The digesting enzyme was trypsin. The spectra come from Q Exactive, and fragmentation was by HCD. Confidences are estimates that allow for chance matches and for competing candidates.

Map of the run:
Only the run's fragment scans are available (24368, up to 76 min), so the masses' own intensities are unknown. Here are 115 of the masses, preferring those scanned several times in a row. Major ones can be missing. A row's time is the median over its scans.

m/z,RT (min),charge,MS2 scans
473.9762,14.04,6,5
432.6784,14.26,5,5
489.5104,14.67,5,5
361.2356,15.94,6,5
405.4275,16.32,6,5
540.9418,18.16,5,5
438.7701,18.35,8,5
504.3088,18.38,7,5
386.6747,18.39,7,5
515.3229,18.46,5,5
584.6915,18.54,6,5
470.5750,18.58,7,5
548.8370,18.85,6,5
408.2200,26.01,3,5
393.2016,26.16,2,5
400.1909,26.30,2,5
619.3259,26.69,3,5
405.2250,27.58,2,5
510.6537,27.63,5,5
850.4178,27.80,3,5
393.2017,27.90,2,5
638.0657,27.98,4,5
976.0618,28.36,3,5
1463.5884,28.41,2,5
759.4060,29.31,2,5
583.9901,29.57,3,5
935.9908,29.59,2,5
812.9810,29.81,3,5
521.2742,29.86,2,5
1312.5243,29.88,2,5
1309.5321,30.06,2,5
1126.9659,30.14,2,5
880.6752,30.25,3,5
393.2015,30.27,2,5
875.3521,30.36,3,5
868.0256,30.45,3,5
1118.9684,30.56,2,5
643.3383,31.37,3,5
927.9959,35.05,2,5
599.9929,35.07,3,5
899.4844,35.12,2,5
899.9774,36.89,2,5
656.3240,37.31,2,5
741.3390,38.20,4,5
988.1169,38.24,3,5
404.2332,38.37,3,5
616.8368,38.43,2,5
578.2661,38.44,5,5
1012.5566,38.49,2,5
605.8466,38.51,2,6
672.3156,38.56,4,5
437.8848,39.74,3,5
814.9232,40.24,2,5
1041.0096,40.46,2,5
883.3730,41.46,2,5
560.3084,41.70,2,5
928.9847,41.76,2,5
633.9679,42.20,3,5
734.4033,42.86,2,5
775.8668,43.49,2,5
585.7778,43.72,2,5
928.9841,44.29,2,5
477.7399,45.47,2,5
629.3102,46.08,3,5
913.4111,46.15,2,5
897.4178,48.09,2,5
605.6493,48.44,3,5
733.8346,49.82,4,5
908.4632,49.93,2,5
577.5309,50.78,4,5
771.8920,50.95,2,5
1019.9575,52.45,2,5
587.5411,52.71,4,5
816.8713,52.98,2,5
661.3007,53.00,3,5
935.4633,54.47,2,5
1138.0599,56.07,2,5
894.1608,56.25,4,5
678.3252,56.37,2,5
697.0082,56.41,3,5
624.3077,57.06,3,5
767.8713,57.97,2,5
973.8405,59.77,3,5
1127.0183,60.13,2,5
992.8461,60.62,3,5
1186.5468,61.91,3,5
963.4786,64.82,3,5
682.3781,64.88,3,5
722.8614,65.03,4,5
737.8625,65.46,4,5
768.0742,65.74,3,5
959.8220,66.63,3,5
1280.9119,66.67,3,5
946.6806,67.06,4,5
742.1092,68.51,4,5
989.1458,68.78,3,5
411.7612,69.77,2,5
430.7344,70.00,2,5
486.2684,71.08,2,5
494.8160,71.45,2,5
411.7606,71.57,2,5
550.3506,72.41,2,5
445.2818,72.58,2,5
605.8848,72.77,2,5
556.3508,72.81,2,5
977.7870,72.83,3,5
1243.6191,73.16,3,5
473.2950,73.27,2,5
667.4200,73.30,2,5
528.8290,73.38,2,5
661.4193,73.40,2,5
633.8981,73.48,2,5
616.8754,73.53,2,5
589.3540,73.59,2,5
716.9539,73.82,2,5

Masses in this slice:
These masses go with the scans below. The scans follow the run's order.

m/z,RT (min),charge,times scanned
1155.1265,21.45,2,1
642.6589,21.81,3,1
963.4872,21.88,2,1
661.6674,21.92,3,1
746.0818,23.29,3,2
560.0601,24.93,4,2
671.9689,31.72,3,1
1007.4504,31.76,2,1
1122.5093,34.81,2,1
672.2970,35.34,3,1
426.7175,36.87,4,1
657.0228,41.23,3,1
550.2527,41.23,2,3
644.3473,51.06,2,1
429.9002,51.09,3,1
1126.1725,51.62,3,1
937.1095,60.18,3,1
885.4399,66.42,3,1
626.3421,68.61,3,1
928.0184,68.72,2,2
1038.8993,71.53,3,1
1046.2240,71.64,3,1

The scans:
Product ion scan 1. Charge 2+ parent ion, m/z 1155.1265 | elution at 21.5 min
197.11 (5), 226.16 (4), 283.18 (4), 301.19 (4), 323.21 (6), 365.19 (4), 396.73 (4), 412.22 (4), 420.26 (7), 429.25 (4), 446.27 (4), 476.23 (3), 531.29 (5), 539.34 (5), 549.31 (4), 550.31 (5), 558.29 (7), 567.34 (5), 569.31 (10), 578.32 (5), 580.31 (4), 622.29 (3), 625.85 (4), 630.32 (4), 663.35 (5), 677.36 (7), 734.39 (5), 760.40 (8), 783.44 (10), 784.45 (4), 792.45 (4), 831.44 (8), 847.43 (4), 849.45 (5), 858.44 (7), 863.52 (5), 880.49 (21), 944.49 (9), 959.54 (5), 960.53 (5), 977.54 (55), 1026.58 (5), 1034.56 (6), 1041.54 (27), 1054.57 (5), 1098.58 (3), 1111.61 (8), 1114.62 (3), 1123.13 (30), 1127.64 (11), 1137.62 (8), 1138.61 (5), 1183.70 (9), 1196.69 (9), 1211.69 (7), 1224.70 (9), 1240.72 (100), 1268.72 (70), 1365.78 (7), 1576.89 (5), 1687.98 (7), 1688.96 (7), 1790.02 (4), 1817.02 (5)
Peptide: GRPK[Carbamidomethyl]APQVYTIPPPKEQM[Oxidation]AK [0.65] / [Carbamidomethyl]-GRPKAPQVYTIPPPKEQM[Oxidation]AK [0.05]
Localization is not certain.
Peak assignments (best match):
1240.72	a11
1268.72	b11
977.54	y9-CH4SO
1123.13	precursor-CH4SO++
1041.54	y9
880.49	y8-CH4SO
783.44	y7-CH4SO
569.31	b10-H2O++
944.49	y8
1137.62	b10-H2O
677.36	internal PPPKEQ
558.29	y5-CH4SO
1365.78	b12
1687.98	b15
420.26	internal PPPK
1817.02	b16
567.34	b5
550.31	b5-NH3
578.32	b10++
539.34	a5
1138.61	b10-NH3
1054.57	b9
847.43	y7
625.85	b11-H2O++
365.19	y3
792.45	b7
429.25	y4-CH4SO
580.31	internal PPKEQ
549.31	internal PPPKE
622.29	y5

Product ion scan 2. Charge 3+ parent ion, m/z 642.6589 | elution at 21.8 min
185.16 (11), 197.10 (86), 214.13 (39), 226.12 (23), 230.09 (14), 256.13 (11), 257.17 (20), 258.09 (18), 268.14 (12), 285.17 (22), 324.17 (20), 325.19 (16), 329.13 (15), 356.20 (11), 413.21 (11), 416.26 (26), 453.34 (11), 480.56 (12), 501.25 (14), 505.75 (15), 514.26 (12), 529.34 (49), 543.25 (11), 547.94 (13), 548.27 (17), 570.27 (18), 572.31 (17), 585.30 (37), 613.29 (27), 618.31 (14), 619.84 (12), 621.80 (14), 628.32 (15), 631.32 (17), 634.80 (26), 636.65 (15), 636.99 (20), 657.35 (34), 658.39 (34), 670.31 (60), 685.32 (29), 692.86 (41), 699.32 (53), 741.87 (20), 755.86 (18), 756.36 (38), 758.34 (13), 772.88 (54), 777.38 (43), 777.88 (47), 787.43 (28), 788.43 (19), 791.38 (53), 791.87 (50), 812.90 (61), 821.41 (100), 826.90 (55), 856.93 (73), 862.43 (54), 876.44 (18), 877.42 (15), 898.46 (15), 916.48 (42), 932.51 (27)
Peptide: GRAPC[Carbamidomethyl]AGPSREEELAAVR [0.99]
Peak assignments:
821.41	y15++
197.10	b2-NH3
856.93	y16++
812.90	y15-NH3++
670.31	b7
826.90	b16++
772.88	y14++
791.38	b15++
699.32	b13++
529.34	y5
916.48	y8
692.86	y13++
214.13	b2
585.30	a6
658.39	y6
657.35	y12++
787.43	y7
613.29	b6
416.26	y4
634.80	b12++
226.12	internal AGP
285.17	b3
636.99	precursor-NH3+++
876.44	b17++
755.86	b14++
258.09	internal PC[Carbamidomethyl]
570.27	b11++
548.27	y15+++ isotope
329.13	internal APC[Carbamidomethyl]
505.75	b10++
230.09	internal PC[Carbamidomethyl]-CO
547.94	y15+++
268.14	b3-NH3

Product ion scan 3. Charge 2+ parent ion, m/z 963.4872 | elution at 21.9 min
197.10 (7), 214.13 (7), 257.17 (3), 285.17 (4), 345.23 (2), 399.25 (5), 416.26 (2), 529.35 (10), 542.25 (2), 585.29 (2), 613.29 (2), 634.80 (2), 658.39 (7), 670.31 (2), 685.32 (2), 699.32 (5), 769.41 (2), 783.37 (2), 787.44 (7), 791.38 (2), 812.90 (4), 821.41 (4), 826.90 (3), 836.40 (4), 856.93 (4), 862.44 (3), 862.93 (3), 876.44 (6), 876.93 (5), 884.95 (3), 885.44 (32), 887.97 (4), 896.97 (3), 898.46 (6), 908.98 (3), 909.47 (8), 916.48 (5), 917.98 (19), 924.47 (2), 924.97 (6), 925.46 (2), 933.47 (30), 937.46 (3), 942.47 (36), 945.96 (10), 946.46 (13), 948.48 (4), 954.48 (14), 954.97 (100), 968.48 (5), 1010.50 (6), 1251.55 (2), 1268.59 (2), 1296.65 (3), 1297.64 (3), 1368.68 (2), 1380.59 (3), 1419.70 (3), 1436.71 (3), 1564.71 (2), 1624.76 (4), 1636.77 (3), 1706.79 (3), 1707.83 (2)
Same neutral mass as scan 2, in a different charge state and at about the same time. Recurring here: that scan's b17++, y4, y5, y6, y7, y8, y15++ and y16++.
Peptide: GRAPC[Carbamidomethyl]AGPSREEELAAVR [0.99]
Peak assignments:
954.97	precursor-NH3++
954.48	precursor-H2O++
529.35	y5
197.10	b2-NH3
658.39	y6
787.44	y7
214.13	b2
898.46	y8-H2O
876.44	b17++
1010.50	b10
916.48	y8
699.32	b13++
285.17	b3
812.90	y15-NH3++
856.93	y16++
821.41	y15++
1624.76	y15-NH3
1380.59	b13-NH3
257.17	a3
826.90	b16++
1296.65	y12-NH3
670.31	b7
613.29	b6
1268.59	b12
1251.55	b12-NH3
345.23	y3
1564.71	b15-NH3
634.80	b12++
791.38	b15++
542.25	b5
769.41	y7-H2O
416.26	y4
585.29	a6

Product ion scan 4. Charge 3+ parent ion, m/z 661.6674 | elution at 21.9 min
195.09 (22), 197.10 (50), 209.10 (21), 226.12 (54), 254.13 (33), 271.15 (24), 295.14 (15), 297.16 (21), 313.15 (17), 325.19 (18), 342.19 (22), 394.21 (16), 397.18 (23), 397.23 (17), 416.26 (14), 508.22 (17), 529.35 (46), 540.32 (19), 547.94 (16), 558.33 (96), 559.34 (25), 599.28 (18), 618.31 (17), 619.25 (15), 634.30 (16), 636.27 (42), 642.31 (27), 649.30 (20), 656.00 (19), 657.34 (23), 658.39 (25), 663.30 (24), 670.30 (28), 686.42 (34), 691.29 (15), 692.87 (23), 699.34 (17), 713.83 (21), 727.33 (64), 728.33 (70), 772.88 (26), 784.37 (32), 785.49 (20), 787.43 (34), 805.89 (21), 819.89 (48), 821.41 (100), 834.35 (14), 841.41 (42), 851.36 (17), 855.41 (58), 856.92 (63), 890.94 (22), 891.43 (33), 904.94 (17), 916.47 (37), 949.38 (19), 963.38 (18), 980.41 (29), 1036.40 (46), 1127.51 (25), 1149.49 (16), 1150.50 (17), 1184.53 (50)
Against scan 3, the neutral mass is about 57.02 Da heavier. The peaks in common include that scan's y4, y5, y6, y7, y8, y15++ and y16++. Moved by the same mass: that scan's b2 to 271.15, b3 to 342.19, b5 to 599.28, b6 to 670.30, b7 to 727.33.
Peptide: [Carbamidomethyl]-GRAPC[Carbamidomethyl]AGPSREEELAAVR [0.70]
Peak assignments:
821.41	y15++
727.33	b7
856.92	y16++
855.41	b16++
226.12	internal AGP
819.89	b15++
529.35	y5
916.47	y8
787.43	y7
254.13	b2-NH3
784.37	b14++
670.30	b6
642.31	a6
772.88	y14++
658.39	y6
271.15	b2
663.30	b12++
657.34	y12++
692.87	y13++
342.19	b3
656.00	precursor-NH3+++
599.28	b5
313.15	internal AGPS
699.34	a7
904.94	b17++
547.94	y15+++
416.26	y4

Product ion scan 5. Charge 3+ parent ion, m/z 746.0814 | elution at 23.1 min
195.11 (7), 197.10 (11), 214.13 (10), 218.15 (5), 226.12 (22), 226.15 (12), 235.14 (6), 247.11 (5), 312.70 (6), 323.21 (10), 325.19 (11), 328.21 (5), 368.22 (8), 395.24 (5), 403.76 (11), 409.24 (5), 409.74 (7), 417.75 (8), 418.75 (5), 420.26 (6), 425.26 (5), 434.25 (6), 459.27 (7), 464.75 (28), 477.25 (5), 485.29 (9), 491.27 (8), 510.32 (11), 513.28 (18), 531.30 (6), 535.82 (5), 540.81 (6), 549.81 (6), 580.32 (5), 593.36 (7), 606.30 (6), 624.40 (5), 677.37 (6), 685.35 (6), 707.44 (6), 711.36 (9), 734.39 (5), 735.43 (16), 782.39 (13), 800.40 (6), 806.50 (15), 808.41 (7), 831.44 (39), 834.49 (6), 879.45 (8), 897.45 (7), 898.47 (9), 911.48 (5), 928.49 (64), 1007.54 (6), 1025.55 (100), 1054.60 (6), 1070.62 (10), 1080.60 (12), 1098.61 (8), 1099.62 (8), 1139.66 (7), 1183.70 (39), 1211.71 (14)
Peptide: GRPKAPQVYTIPPPKEQMAK [0.99]
Peak assignments:
1025.55	y9
928.49	y8
1183.70	a11
831.44	y7
464.75	y8++
226.12	internal PQ
513.28	y9++
735.43	b7
806.50	a8
1211.71	b11
226.15	internal PK
1080.60	b10-H2O
197.10	b2-NH3
510.32	b5
325.19	internal PQV
214.13	b2
1070.62	a10
323.21	internal PPK
417.75	b8++
1098.61	b10
1099.62	b10 isotope
368.22	b7++
195.11	internal PP
1007.54	y9-H2O
834.49	b8
606.30	y5
549.81	b10++
420.26	internal PPPK
540.81	b10-H2O++
677.37	internal PPPKEQ
734.39	y6
580.32	internal PPKEQ
218.15	y2
477.25	y4
409.24	b8-NH3++

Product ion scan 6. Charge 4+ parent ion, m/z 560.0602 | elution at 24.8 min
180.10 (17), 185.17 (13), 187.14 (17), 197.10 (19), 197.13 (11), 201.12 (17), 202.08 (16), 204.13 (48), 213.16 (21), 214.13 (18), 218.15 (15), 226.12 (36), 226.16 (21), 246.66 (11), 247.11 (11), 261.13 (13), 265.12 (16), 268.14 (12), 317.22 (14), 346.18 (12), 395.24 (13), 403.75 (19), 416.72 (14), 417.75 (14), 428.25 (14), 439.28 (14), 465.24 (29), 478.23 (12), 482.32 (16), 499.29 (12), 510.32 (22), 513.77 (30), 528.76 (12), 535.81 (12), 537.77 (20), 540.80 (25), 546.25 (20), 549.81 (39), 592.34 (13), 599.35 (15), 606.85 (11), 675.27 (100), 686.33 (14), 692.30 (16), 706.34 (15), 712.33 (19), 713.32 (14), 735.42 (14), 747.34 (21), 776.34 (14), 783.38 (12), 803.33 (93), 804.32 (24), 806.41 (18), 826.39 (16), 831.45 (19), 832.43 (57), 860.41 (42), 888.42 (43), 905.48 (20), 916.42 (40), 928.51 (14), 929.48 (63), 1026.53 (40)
Compared with scan 5, this peptide measures about 0.99 Da heavier. Shared peaks include that scan's b2, b5, b7, b8++, b10++ and y2. Shifted by that mass, divided by the ion's charge: scan 5's y4 to 478.23, y7 to 832.43, y8 to 929.48, y8++ to 465.24, y9 to 1026.53.
Peptide: GRPKAPQVYTIPPPKEQ[Deamidated]MAK [0.95]
Peak assignments:
929.48	y8
832.43	y7
1026.53	y9
549.81	b10++
513.77	y9++
465.24	y8++
540.80	b10-H2O++
510.32	b5
197.10	b2-NH3
712.33	internal PPKEQ[Deamidated]M
214.13	b2
201.12	y2-NH3
482.32	a5
218.15	y2
735.42	b7
416.72	y7++
417.75	b8++
439.28	b4
499.29	b9++
478.23	y4
246.66	b5-H2O++

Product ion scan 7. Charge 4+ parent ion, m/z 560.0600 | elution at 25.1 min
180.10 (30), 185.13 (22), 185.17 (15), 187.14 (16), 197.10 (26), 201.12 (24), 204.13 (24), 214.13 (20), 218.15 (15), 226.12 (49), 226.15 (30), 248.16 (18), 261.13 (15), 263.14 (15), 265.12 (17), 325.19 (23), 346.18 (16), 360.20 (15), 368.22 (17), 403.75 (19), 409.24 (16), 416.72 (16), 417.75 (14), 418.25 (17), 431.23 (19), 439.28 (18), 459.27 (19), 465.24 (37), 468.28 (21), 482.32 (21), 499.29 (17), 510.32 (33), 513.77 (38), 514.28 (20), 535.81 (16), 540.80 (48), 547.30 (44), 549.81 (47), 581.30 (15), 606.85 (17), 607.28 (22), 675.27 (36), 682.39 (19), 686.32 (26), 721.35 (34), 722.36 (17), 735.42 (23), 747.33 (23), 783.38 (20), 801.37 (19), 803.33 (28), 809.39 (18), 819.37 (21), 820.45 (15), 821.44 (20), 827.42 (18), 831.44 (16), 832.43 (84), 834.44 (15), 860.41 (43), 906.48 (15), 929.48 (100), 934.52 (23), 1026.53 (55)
The same precursor as scan 6 and at about the same time. Recurring here: that scan's b10++, y2, y7, y7++, y8, y8++, y9 and y9++.
Peptide: GRPKAPQVYTIPPPKEQ[Deamidated]MAK [0.95]
Peak assignments:
929.48	y8
832.43	y7
1026.53	y9
226.12	internal PQ
540.80	b10-H2O++
549.81	b10++
513.77	y9++
465.24	y8++
510.32	b5
226.15	internal PK
197.10	b2-NH3
686.32	internal PKEQ[Deamidated]MA
201.12	y2-NH3
325.19	internal PQV
735.42	b7
607.28	y5
482.32	a5
214.13	b2
439.28	b4
368.22	b7++
265.12	internal YT
499.29	b9++
416.72	y7++
409.24	b8-NH3++
218.15	y2
263.14	internal VY
417.75	b8++

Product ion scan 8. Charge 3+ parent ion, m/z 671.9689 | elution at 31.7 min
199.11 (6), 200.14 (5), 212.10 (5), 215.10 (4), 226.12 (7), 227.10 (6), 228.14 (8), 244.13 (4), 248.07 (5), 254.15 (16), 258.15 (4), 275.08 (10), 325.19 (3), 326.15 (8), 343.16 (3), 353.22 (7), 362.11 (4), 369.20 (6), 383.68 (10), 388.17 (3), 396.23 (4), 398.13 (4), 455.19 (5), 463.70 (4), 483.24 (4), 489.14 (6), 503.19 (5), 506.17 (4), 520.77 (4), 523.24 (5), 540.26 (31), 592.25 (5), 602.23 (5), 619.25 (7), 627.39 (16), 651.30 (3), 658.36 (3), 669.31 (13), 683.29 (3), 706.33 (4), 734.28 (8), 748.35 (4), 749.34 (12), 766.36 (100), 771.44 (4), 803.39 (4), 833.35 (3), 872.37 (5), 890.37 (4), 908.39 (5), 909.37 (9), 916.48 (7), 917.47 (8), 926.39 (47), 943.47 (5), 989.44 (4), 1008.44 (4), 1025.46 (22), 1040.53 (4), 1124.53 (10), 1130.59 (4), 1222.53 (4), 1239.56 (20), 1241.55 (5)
Peptide: GVSGSC[Carbamidomethyl]NIDVVC[Carbamidomethyl]PEGNGHR [0.99]
Peak assignments:
766.36	y7
926.39	y8
540.26	y5
1025.46	y9
1239.56	y11
669.31	y6
749.34	y7-NH3
1124.53	y10
275.08	internal C[Carbamidomethyl]N
383.68	y7++
909.37	y8-NH3
228.14	internal NI
226.12	b3-H2O
199.11	internal PE-CO
369.20	y3
227.10	internal PE
592.25	internal PEGNGH
503.19	internal C[Carbamidomethyl]NID
523.24	y5-NH3
872.37	b9-H2O
455.19	y8-NH3++
248.07	internal SC[Carbamidomethyl]
200.14	internal NI-CO
908.39	y8-H2O
748.35	y7-H2O
362.11	internal SC[Carbamidomethyl]N
215.10	internal DV
890.37	b9
989.44	b10
483.24	y4
244.13	b3
1008.44	y9-NH3
1222.53	y11-NH3
463.70	y8++
343.16	internal NID
388.17	internal C[Carbamidomethyl]NI
651.30	y6-H2O

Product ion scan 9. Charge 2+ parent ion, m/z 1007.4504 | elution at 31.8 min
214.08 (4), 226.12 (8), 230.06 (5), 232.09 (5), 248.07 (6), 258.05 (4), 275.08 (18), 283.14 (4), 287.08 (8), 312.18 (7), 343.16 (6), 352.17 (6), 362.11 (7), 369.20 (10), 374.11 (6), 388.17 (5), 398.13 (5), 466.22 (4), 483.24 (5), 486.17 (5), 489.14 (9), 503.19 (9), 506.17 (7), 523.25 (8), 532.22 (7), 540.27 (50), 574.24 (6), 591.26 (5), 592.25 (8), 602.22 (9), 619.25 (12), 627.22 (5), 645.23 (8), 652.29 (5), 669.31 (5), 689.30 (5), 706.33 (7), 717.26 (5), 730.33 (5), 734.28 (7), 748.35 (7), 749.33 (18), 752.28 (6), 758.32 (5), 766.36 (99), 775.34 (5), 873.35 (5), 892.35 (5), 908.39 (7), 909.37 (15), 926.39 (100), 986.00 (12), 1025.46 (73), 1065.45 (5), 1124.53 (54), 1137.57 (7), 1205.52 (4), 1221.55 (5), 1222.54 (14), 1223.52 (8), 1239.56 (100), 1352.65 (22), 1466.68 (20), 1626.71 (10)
Same neutral mass as scan 8, at another charge and at about the same time. Shared peaks include scan 8's y4, y5, y6, y7, y8, y9, y10 and y11.
Peptide: GVSGSC[Carbamidomethyl]NIDVVC[Carbamidomethyl]PEGNGHR [0.99]
Peak assignments:
1239.56	y11
926.39	y8
766.36	y7
1025.46	y9
1124.53	y10
540.27	y5
1352.65	y12
1466.68	y13
749.33	y7-NH3
275.08	internal C[Carbamidomethyl]N
909.37	y8-NH3
1222.54	y11-NH3
369.20	y3
1626.71	y14
503.19	internal C[Carbamidomethyl]NID
645.23	b7-NH3
226.12	b3-H2O
592.25	internal PEGNGH
362.11	internal SC[Carbamidomethyl]N
908.39	y8-H2O
748.35	y7-H2O
312.18	y2
343.16	internal NID
248.07	internal SC[Carbamidomethyl]
669.31	y6
873.35	b9-NH3
483.24	y4
652.29	y6-NH3
232.09	internal SGS
775.34	b8
758.32	b8-NH3
1221.55	y11-H2O
230.06	internal SC[Carbamidomethyl]-H2O
466.22	y4-NH3
214.08	internal SGS-H2O
283.14	b4-H2O

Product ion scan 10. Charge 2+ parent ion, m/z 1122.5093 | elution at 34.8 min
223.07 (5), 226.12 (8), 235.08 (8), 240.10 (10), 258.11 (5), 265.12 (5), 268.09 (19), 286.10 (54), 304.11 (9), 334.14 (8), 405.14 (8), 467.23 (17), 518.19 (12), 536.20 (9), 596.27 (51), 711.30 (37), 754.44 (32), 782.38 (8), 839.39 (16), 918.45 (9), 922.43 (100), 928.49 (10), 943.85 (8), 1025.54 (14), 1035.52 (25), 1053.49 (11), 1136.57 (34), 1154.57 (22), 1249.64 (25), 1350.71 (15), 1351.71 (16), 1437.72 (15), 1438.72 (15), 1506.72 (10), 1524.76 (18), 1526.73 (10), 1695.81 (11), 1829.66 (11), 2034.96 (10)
Peptide: unidentified

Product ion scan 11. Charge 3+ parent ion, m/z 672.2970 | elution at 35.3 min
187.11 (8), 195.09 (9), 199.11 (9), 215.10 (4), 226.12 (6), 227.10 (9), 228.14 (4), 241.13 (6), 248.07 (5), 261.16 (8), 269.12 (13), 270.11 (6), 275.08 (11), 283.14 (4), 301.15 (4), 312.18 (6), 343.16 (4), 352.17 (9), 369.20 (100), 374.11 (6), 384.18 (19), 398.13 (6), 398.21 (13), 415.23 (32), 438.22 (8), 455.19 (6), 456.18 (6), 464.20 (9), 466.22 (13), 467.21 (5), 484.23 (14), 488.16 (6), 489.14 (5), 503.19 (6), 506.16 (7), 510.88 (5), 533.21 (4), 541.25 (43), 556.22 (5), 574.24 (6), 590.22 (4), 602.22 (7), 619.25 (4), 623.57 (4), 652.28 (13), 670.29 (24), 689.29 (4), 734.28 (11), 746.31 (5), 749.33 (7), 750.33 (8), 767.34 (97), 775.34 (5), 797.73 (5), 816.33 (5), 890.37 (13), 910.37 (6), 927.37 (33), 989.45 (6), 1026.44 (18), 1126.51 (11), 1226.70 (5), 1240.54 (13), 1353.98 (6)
Against scan 9, the neutral mass is about 0.98 Da heavier. Shared peaks include that scan's b8, y2 and y3. Shifted by that mass: scan 9's y4 to 484.23, y5 to 541.25, y6 to 670.29, y7 to 767.34, y8 to 927.37.
Peptide: GVSGSC[Carbamidomethyl]NIDVVC[Carbamidomethyl]PEGN[Deamidated]GHR [0.99]
Peak assignments:
369.20	y3
767.34	y7
541.25	y5
927.37	y8
670.29	y6
384.18	y7++
1026.44	y9
484.23	y4
890.37	b9
466.22	y4-H2O
652.28	y6-H2O
1240.54	y11
275.08	internal C[Carbamidomethyl]N
195.09	internal GH
464.20	y8++
199.11	internal PE-CO
352.17	y3-NH3
227.10	internal PE
187.11	internal VS
749.33	y7-H2O
226.12	b3-H2O
312.18	y2
989.45	b10
503.19	internal C[Carbamidomethyl]NID
455.19	y8-H2O++
775.34	b8
248.07	internal SC[Carbamidomethyl]
467.21	y4-NH3
343.16	internal NID
283.14	b4-H2O
215.10	internal DV
301.15	b4
228.14	internal NI

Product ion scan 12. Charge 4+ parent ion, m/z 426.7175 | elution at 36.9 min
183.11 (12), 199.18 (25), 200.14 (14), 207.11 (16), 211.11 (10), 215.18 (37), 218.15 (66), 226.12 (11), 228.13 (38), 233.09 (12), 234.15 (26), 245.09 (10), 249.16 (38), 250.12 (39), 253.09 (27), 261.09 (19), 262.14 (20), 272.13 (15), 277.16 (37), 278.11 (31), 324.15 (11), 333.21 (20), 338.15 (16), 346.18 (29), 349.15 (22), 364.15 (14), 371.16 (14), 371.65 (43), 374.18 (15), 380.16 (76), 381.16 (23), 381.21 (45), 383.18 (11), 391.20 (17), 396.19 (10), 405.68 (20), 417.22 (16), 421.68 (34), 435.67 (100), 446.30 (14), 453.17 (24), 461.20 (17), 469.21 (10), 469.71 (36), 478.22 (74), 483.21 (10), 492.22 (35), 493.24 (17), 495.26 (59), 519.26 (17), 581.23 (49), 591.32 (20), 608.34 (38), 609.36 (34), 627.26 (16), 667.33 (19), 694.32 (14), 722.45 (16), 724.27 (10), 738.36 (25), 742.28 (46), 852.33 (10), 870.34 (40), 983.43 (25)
Peptide: no reliable match

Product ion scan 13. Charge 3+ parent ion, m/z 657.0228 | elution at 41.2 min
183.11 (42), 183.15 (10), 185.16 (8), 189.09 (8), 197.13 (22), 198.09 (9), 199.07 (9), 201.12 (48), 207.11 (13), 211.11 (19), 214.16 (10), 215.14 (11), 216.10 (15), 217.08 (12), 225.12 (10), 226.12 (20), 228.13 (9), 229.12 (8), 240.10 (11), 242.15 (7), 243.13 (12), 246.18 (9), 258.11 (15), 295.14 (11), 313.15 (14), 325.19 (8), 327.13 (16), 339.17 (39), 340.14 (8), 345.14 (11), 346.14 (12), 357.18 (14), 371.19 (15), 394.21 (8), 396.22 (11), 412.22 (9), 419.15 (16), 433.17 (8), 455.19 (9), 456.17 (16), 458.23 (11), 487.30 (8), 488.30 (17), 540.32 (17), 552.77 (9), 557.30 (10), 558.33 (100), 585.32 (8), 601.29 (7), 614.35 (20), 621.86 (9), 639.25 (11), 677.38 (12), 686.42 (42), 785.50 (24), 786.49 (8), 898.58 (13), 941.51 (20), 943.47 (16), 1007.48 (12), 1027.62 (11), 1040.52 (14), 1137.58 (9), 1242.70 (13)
Peptide: Q[Deamidated]VQLQQ[Deamidated]SGAELVKPGASVK [0.50] / Q[Deamidated]VQLQ[Deamidated]QSGAELVKPGASVK [0.45]
Localization is not certain.
Peak assignments (best match):
558.33	y6
201.12	a2
686.42	y7
339.17	b3-H2O
785.50	y8
226.12	internal PGA
211.11	b2-H2O
540.32	y6-H2O
327.13	internal QQ[Deamidated]S-H2O
258.11	internal GAE
371.19	internal LQQ[Deamidated]
216.10	internal SGA
357.18	b3
313.15	internal PGAS
1242.70	y13
898.58	y9
677.38	y14-H2O++
458.23	internal LQQ[Deamidated]S
345.14	internal QQ[Deamidated]S
240.10	internal GAE-H2O
1027.62	y10
621.86	y13++
198.09	internal SGA-H2O
246.18	y2
412.22	internal PGASV
229.12	b2

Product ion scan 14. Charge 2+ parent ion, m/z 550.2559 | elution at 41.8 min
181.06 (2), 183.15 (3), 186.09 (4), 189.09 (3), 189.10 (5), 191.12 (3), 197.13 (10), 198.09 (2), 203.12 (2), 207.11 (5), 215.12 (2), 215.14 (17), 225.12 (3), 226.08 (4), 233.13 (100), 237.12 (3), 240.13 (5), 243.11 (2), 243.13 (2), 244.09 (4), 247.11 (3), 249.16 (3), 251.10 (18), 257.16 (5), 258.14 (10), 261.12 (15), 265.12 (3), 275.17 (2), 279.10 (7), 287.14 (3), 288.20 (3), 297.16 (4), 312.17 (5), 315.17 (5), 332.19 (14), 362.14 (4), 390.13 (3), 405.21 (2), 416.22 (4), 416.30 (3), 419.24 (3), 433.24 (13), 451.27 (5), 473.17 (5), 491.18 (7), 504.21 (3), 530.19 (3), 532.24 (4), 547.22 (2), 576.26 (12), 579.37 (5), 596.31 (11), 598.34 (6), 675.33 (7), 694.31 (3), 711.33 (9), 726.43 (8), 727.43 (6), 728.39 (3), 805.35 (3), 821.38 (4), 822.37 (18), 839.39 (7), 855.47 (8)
Peptide: [Delta:H(2)C(2)]-SFQDYTGQK [0.85]
Peak assignments:
233.13	a2
251.10	internal DY-CO
261.12	b2
332.19	y3
433.24	y4
596.31	y5
258.14	y2-NH3
711.33	y6
839.39	y7
279.10	internal DY
315.17	y3-NH3
257.16	y2-H2O
244.09	internal QD
821.38	y7-H2O
186.09	internal GQ
265.12	internal YT
237.12	internal YT-CO
287.14	internal TGQ
504.21	b4
694.31	y6-NH3
247.11	internal YT-H2O
243.11	b2-H2O
275.17	y2

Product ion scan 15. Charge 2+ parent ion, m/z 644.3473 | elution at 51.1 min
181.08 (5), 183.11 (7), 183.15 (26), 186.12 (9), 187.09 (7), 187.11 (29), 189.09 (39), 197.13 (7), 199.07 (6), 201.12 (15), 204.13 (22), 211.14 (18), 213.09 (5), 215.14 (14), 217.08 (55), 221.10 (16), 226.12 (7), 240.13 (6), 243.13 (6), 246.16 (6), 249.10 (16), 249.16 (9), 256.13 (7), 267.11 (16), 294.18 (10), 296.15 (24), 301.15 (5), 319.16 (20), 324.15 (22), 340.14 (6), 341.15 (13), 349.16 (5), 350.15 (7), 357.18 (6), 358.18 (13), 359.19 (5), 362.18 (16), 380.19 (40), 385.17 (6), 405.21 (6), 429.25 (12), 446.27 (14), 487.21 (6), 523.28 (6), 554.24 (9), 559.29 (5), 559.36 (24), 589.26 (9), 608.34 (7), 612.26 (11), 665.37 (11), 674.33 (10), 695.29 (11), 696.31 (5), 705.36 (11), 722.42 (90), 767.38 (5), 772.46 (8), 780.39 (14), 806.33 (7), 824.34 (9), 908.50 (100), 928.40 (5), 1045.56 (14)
Peptide: LEHWYITGLR [0.99]
Peak assignments:
908.50	y7
722.42	y6
380.19	b3
559.36	y5
362.18	b3-H2O
215.14	a2
446.27	y4
1045.56	y8
429.25	y4-NH3
523.28	y8++
487.21	internal HWY
243.13	b2

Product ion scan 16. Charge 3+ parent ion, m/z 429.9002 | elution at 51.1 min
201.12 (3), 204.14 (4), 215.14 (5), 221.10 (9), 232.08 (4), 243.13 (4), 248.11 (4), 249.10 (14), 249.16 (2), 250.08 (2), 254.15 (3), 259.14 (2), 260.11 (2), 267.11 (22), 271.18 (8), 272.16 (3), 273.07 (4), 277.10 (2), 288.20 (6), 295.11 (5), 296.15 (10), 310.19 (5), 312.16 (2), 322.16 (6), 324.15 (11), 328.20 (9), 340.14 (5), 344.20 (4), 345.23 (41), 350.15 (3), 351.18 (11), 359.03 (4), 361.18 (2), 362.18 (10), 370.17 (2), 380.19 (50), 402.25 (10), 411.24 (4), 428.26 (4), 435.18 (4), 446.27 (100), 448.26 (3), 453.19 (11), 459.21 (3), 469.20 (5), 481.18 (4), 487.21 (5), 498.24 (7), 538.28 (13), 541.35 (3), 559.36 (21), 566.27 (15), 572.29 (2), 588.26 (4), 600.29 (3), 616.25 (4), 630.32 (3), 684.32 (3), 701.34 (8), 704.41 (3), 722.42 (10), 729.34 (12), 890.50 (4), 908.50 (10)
Same neutral mass as scan 15, at another charge and at about the same time. Recurring here: scan 15's b2, b3, y4, y5, y6 and y7.
Peptide: LEHWYITGLR [0.99]
Peak assignments:
446.27	y4
380.19	b3
345.23	y3
267.11	internal EH
559.36	y5
566.27	b4
249.10	internal EH-H2O
538.28	a4
729.34	b5
453.19	internal EHW
324.15	internal HW
908.50	y7
722.42	y6
362.18	b3-H2O
296.15	internal HW-CO
328.20	y3-NH3
271.18	y2-NH3
701.34	a5
322.16	internal WY-CO
288.20	y2
215.14	a2
487.21	internal HWY
890.50	y7-H2O
435.18	internal EHW-H2O
243.13	b2
616.25	internal EHWY
428.26	y4-H2O
272.16	internal ITG
254.15	internal ITG-H2O
541.35	y5-H2O
704.41	y6-H2O
350.15	internal WY

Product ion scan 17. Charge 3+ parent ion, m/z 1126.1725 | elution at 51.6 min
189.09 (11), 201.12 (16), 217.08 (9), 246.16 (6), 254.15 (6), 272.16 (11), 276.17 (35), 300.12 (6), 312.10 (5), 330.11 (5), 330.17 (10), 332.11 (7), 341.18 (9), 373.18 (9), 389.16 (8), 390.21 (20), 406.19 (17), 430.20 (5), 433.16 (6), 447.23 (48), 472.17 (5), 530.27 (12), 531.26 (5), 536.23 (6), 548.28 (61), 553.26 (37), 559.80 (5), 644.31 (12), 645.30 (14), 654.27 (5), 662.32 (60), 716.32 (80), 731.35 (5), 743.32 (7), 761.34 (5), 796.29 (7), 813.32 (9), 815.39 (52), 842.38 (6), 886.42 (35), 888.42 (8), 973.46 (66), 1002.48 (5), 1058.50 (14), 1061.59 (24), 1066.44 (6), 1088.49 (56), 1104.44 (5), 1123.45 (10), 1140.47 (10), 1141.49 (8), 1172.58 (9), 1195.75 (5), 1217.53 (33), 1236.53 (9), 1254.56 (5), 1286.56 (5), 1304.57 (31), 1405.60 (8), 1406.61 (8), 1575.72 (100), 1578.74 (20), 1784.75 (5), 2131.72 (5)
Peptide: ATLTADKSSSTAYM[Oxidation]Q[Deamidated]LN[Deamidated]GLTSEDSAVYFC[Carbamidomethyl]AR [0.40] / ATLTADKSSSTAYM[Oxidation]QLN[Deamidated]GLTSEDSAVYFC[Carbamidomethyl]AR with an M+1 precursor [0.30]
The 1 Da shift has two readings: isotope or deamidation.
Peak assignments (best match):
1575.72	y14
716.32	y5
973.46	y8
1088.49	y9
815.39	y6
553.26	y4
886.42	y7
1217.53	y10
1304.57	y11
406.19	y3
272.16	internal GLT
189.09	internal ST
217.08	internal SE
389.16	y3-NH3
1406.61	y12 isotope
1405.60	y12
332.11	internal SED
536.23	y4-NH3
254.15	internal GLT-H2O
246.16	y2
433.16	internal TSED
1286.56	y11-H2O

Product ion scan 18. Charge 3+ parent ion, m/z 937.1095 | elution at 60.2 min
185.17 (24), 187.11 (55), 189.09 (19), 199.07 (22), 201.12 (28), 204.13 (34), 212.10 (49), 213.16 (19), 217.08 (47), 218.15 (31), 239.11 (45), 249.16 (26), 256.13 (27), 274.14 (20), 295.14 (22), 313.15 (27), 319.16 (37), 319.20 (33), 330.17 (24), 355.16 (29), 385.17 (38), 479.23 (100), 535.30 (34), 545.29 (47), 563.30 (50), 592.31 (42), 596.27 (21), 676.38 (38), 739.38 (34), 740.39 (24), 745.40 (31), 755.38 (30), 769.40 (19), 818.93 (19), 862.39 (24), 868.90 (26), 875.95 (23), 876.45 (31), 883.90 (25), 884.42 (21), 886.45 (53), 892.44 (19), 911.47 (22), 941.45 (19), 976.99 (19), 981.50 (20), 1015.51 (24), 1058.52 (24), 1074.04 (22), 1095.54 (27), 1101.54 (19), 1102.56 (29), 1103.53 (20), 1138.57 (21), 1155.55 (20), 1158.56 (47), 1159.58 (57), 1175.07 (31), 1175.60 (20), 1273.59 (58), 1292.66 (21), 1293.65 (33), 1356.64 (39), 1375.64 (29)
Peptide: HTGPGILSM[Oxidation]ANAGPNTN[Deamidated]GSQFFIC[Carbamidomethyl]TAK with an M+1 precursor [0.85]
Peak assignments:
479.23	y4
1273.59	y11
1159.58	b13-CH4SO
886.45	y7
563.30	b6
212.10	internal GPG
1158.56	y10
545.29	b6-H2O
239.11	b2
592.31	y5
1356.64	y12-H2O
676.38	b7
739.38	y6
535.30	a6
319.20	y3
745.40	b8-H2O
218.15	y2
1102.56	b12-CH4SO
201.12	y2-NH3
256.13	internal TGP
313.15	internal PNT
1095.54	b11
295.14	internal PNT-H2O
981.50	b10
1101.54	y9
892.44	b9-H2O

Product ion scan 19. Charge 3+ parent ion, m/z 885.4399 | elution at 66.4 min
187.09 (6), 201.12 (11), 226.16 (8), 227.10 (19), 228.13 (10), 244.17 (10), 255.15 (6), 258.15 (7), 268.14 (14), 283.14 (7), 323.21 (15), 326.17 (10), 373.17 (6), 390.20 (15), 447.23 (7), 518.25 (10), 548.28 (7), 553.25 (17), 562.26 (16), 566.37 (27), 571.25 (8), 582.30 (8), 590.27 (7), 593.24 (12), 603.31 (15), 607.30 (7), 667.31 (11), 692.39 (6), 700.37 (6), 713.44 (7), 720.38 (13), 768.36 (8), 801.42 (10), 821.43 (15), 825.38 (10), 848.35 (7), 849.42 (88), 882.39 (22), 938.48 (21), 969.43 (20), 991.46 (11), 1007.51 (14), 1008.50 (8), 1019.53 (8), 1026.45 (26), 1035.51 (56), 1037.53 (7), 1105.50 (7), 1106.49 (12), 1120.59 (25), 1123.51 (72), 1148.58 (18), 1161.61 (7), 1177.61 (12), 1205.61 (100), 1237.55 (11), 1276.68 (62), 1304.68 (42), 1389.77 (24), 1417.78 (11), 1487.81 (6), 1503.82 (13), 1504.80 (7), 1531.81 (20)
Peptide: [Gln->pyro-Glu]-QRPGQGLEWIGVINPGSGGTNYNEK [0.99]
Peak assignments:
1205.61	b11
849.42	b8
1123.51	y11
1276.68	a12
1035.51	b9
1304.68	b12
1026.45	y10
1120.59	a10
1389.77	a13
882.39	y8
1531.81	b14
969.43	y9
1148.58	b10
562.26	y11++
821.43	a8
390.20	y3
603.31	b11++
268.14	b2
1007.51	a9
720.38	b7
1106.49	y11-NH3
1177.61	a11
1237.55	y12
1417.78	b13
667.31	y5
228.13	internal IN
518.25	b9++
825.38	y7
768.36	y6
1105.50	y11-H2O
590.27	b6-NH3
258.15	y2-H2O
283.14	internal PGQ
607.30	b6
373.17	y3-NH3
692.39	a7
700.37	b13-H2O++
187.09	y3-NH3++

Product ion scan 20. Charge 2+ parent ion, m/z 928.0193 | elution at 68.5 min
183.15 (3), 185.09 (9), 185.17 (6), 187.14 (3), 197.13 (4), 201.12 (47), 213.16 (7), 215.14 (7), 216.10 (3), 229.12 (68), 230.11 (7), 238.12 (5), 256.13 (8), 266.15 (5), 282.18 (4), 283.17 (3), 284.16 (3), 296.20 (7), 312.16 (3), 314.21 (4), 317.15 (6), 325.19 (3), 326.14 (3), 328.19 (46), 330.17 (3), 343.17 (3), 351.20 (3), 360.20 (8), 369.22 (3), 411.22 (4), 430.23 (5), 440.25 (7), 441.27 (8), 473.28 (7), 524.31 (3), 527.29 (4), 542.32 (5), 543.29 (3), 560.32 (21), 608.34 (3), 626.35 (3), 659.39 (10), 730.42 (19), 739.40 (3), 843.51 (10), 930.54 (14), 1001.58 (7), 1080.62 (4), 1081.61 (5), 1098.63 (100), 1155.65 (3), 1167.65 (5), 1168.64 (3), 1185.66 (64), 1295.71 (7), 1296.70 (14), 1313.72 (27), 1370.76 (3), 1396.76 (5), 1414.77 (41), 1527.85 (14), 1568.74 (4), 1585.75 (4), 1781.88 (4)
Peptide: DIVLTQSPASLAVSLGQR [0.99]
Peak assignments:
1098.63	y11
229.12	b2
1185.66	y12
201.12	a2
328.19	b3
1414.77	y14
1313.72	y13
560.32	y5
730.42	y7
1527.85	y15
1296.70	y13-NH3
930.54	y9
659.39	y6
843.51	y8
185.09	internal SP
360.20	y3
441.27	b4
256.13	internal SPA
296.20	internal VLT-H2O
230.11	internal TQ
1001.58	y10
213.16	internal IV
440.25	internal PASLA
473.28	y4
215.14	internal LT
317.15	internal TQS
185.17	internal IV-CO
1167.65	y12-H2O
1396.76	y14-H2O
542.32	b5
1081.61	y11-NH3
430.23	internal LTQS
238.12	internal SPA-H2O
197.13	internal LT-H2O
1080.62	y11-H2O
314.21	internal VLT
524.31	b5-H2O
739.40	b7-H2O
369.22	internal PASL
216.10	internal QS
1168.64	y12-NH3
543.29	y5-NH3
343.17	y3-NH3
187.14	internal LT-CO

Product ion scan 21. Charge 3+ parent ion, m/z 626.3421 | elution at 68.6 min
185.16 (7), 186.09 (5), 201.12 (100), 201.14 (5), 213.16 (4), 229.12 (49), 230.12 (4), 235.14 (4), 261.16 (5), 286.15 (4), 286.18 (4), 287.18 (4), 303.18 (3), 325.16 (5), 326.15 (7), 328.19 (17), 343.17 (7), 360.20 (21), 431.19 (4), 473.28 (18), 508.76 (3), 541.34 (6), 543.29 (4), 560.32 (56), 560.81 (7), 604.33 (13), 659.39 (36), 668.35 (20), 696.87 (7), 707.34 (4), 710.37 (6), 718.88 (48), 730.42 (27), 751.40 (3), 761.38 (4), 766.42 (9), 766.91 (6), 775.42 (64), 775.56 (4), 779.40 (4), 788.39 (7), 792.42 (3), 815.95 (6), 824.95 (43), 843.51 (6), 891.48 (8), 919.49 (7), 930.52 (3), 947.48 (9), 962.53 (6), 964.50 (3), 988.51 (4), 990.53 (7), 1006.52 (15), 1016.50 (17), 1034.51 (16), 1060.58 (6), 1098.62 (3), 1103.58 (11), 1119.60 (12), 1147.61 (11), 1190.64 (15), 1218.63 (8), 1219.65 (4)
Peptide: not identified

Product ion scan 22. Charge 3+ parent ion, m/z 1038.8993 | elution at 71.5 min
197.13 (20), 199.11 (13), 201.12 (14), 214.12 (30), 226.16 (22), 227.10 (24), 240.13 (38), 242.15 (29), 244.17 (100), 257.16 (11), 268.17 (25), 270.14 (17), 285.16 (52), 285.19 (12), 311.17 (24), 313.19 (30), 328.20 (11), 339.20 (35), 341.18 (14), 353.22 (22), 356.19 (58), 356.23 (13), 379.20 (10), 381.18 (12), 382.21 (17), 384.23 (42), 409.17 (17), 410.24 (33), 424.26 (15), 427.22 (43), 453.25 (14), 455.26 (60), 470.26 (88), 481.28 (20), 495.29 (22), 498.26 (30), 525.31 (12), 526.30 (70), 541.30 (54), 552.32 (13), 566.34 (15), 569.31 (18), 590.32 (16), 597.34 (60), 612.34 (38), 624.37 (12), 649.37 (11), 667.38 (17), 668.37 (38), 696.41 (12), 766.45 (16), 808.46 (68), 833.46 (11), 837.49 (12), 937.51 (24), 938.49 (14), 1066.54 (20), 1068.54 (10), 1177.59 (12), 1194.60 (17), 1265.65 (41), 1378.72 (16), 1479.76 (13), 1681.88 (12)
Peptide: AVAAAAAAAVTPAAIAAATTTLAQEEPVAAPEPK [0.99]
Peak assignments:
244.17	y2
470.26	y4
526.30	b7
808.46	y8
455.26	b6
597.34	b8
541.30	y5
285.16	internal AAAA
384.23	b5
1265.65	y12
240.13	internal PAA
612.34	y6
668.37	b9
339.20	internal PVAA
214.12	internal AAA
313.19	b4
242.15	b3
268.17	internal PVA
937.51	y9
227.10	internal EP
495.29	internal PAAIAA
226.16	y2-H2O
353.22	internal PAAI
1066.54	y10
197.13	internal PV
270.14	internal TPA
1194.60	y11
1378.72	y13
424.26	internal PAAIA
341.18	internal TPAA
201.12	internal VT
1479.76	y14
356.23	a5
199.11	internal TP
1177.59	y11-NH3
1681.88	y16
285.19	a4

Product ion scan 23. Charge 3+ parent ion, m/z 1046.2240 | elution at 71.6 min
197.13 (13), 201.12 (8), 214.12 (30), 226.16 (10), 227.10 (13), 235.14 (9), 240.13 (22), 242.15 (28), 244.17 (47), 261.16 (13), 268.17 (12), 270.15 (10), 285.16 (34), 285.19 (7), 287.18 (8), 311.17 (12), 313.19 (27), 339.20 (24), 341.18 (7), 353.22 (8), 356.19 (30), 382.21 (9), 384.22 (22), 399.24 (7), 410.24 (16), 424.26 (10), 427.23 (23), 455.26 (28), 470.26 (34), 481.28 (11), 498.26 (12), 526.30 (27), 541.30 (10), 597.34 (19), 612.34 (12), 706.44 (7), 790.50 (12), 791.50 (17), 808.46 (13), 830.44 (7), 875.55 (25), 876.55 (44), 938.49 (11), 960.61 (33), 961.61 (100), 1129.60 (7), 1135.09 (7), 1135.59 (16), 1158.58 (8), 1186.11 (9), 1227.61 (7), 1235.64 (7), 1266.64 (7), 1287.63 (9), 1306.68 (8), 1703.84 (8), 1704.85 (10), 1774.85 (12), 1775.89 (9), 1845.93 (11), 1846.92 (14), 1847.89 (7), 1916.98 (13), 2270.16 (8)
Relative to scan 22, the neutral mass is about 21.97 Da heavier. The peaks in common include that scan's b6, b7, b8, y2, y4, y5, y6 and y8. Moved by the same mass: that scan's y12 to 1287.63, y16 to 1703.84.
Peptide: AVAAAAAAAVTPAAIAAATTTLAQEEPVAAPEPK and a sodium ion in place of a proton (+21.982 Da), position not fixed by the fragments [0.90]
Peak assignments:
244.17	y2
470.26	y4
285.16	internal AAAA
214.12	internal AAA
242.15	b3
455.26	b6
313.19	b4
526.30	b7
339.20	internal PVAA
384.22	b5
240.13	internal PAA
597.34	b8
1135.59	y23++ isotope
1846.92	y18 isotope
1916.98	y19
808.46	y8
612.34	y6
268.17	internal PVA
1845.93	y18
541.30	y5
270.15	internal TPA
424.26	internal PAAIA
226.16	y2-H2O
1704.85	y16 isotope
1287.63	y12
1703.84	y16
353.22	internal PAAI
285.19	a4
341.18	internal TPAA
1135.09	y23++

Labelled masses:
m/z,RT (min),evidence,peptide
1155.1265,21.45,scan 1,GRPK[Carbamidomethyl]APQVYTIPPPKEQM[Oxidation]AK (uncertain)
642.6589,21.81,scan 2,GRAPC[Carbamidomethyl]AGPSREEELAAVR
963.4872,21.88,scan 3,GRAPC[Carbamidomethyl]AGPSREEELAAVR
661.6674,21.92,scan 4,[Carbamidomethyl]-GRAPC[Carbamidomethyl]AGPSREEELAAVR (uncertain)
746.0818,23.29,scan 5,GRPKAPQVYTIPPPKEQMAK
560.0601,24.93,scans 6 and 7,GRPKAPQVYTIPPPKEQ[Deamidated]MAK
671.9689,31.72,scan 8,GVSGSC[Carbamidomethyl]NIDVVC[Carbamidomethyl]PEGNGHR
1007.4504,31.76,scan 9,GVSGSC[Carbamidomethyl]NIDVVC[Carbamidomethyl]PEGNGHR
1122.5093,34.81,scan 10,not assigned
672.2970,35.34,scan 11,GVSGSC[Carbamidomethyl]NIDVVC[Carbamidomethyl]PEGN[Deamidated]GHR
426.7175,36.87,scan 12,not assigned
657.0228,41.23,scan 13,Q[Deamidated]VQLQQ[Deamidated]SGAELVKPGASVK (site uncertain)
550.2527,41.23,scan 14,[Delta:H(2)C(2)]-SFQDYTGQK
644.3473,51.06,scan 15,LEHWYITGLR
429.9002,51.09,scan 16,LEHWYITGLR
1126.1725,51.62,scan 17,ATLTADKSSSTAYM[Oxidation]Q[Deamidated]LN[Deamidated]GLTSEDSAVYFC[Carbamidomethyl]AR (only a guess)
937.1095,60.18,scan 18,HTGPGILSM[Oxidation]ANAGPNTN[Deamidated]GSQFFIC[Carbamidomethyl]TAK with an M+1 precursor
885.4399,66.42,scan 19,[Gln->pyro-Glu]-QRPGQGLEWIGVINPGSGGTNYNEK
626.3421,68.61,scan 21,not assigned
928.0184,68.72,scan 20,DIVLTQSPASLAVSLGQR
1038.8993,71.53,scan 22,AVAAAAAAAVTPAAIAAATTTLAQEEPVAAPEPK
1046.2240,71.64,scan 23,"AVAAAAAAAVTPAAIAAATTTLAQEEPVAAPEPK and a sodium ion in place of a proton (+21.982 Da), position not fixed by the fragments"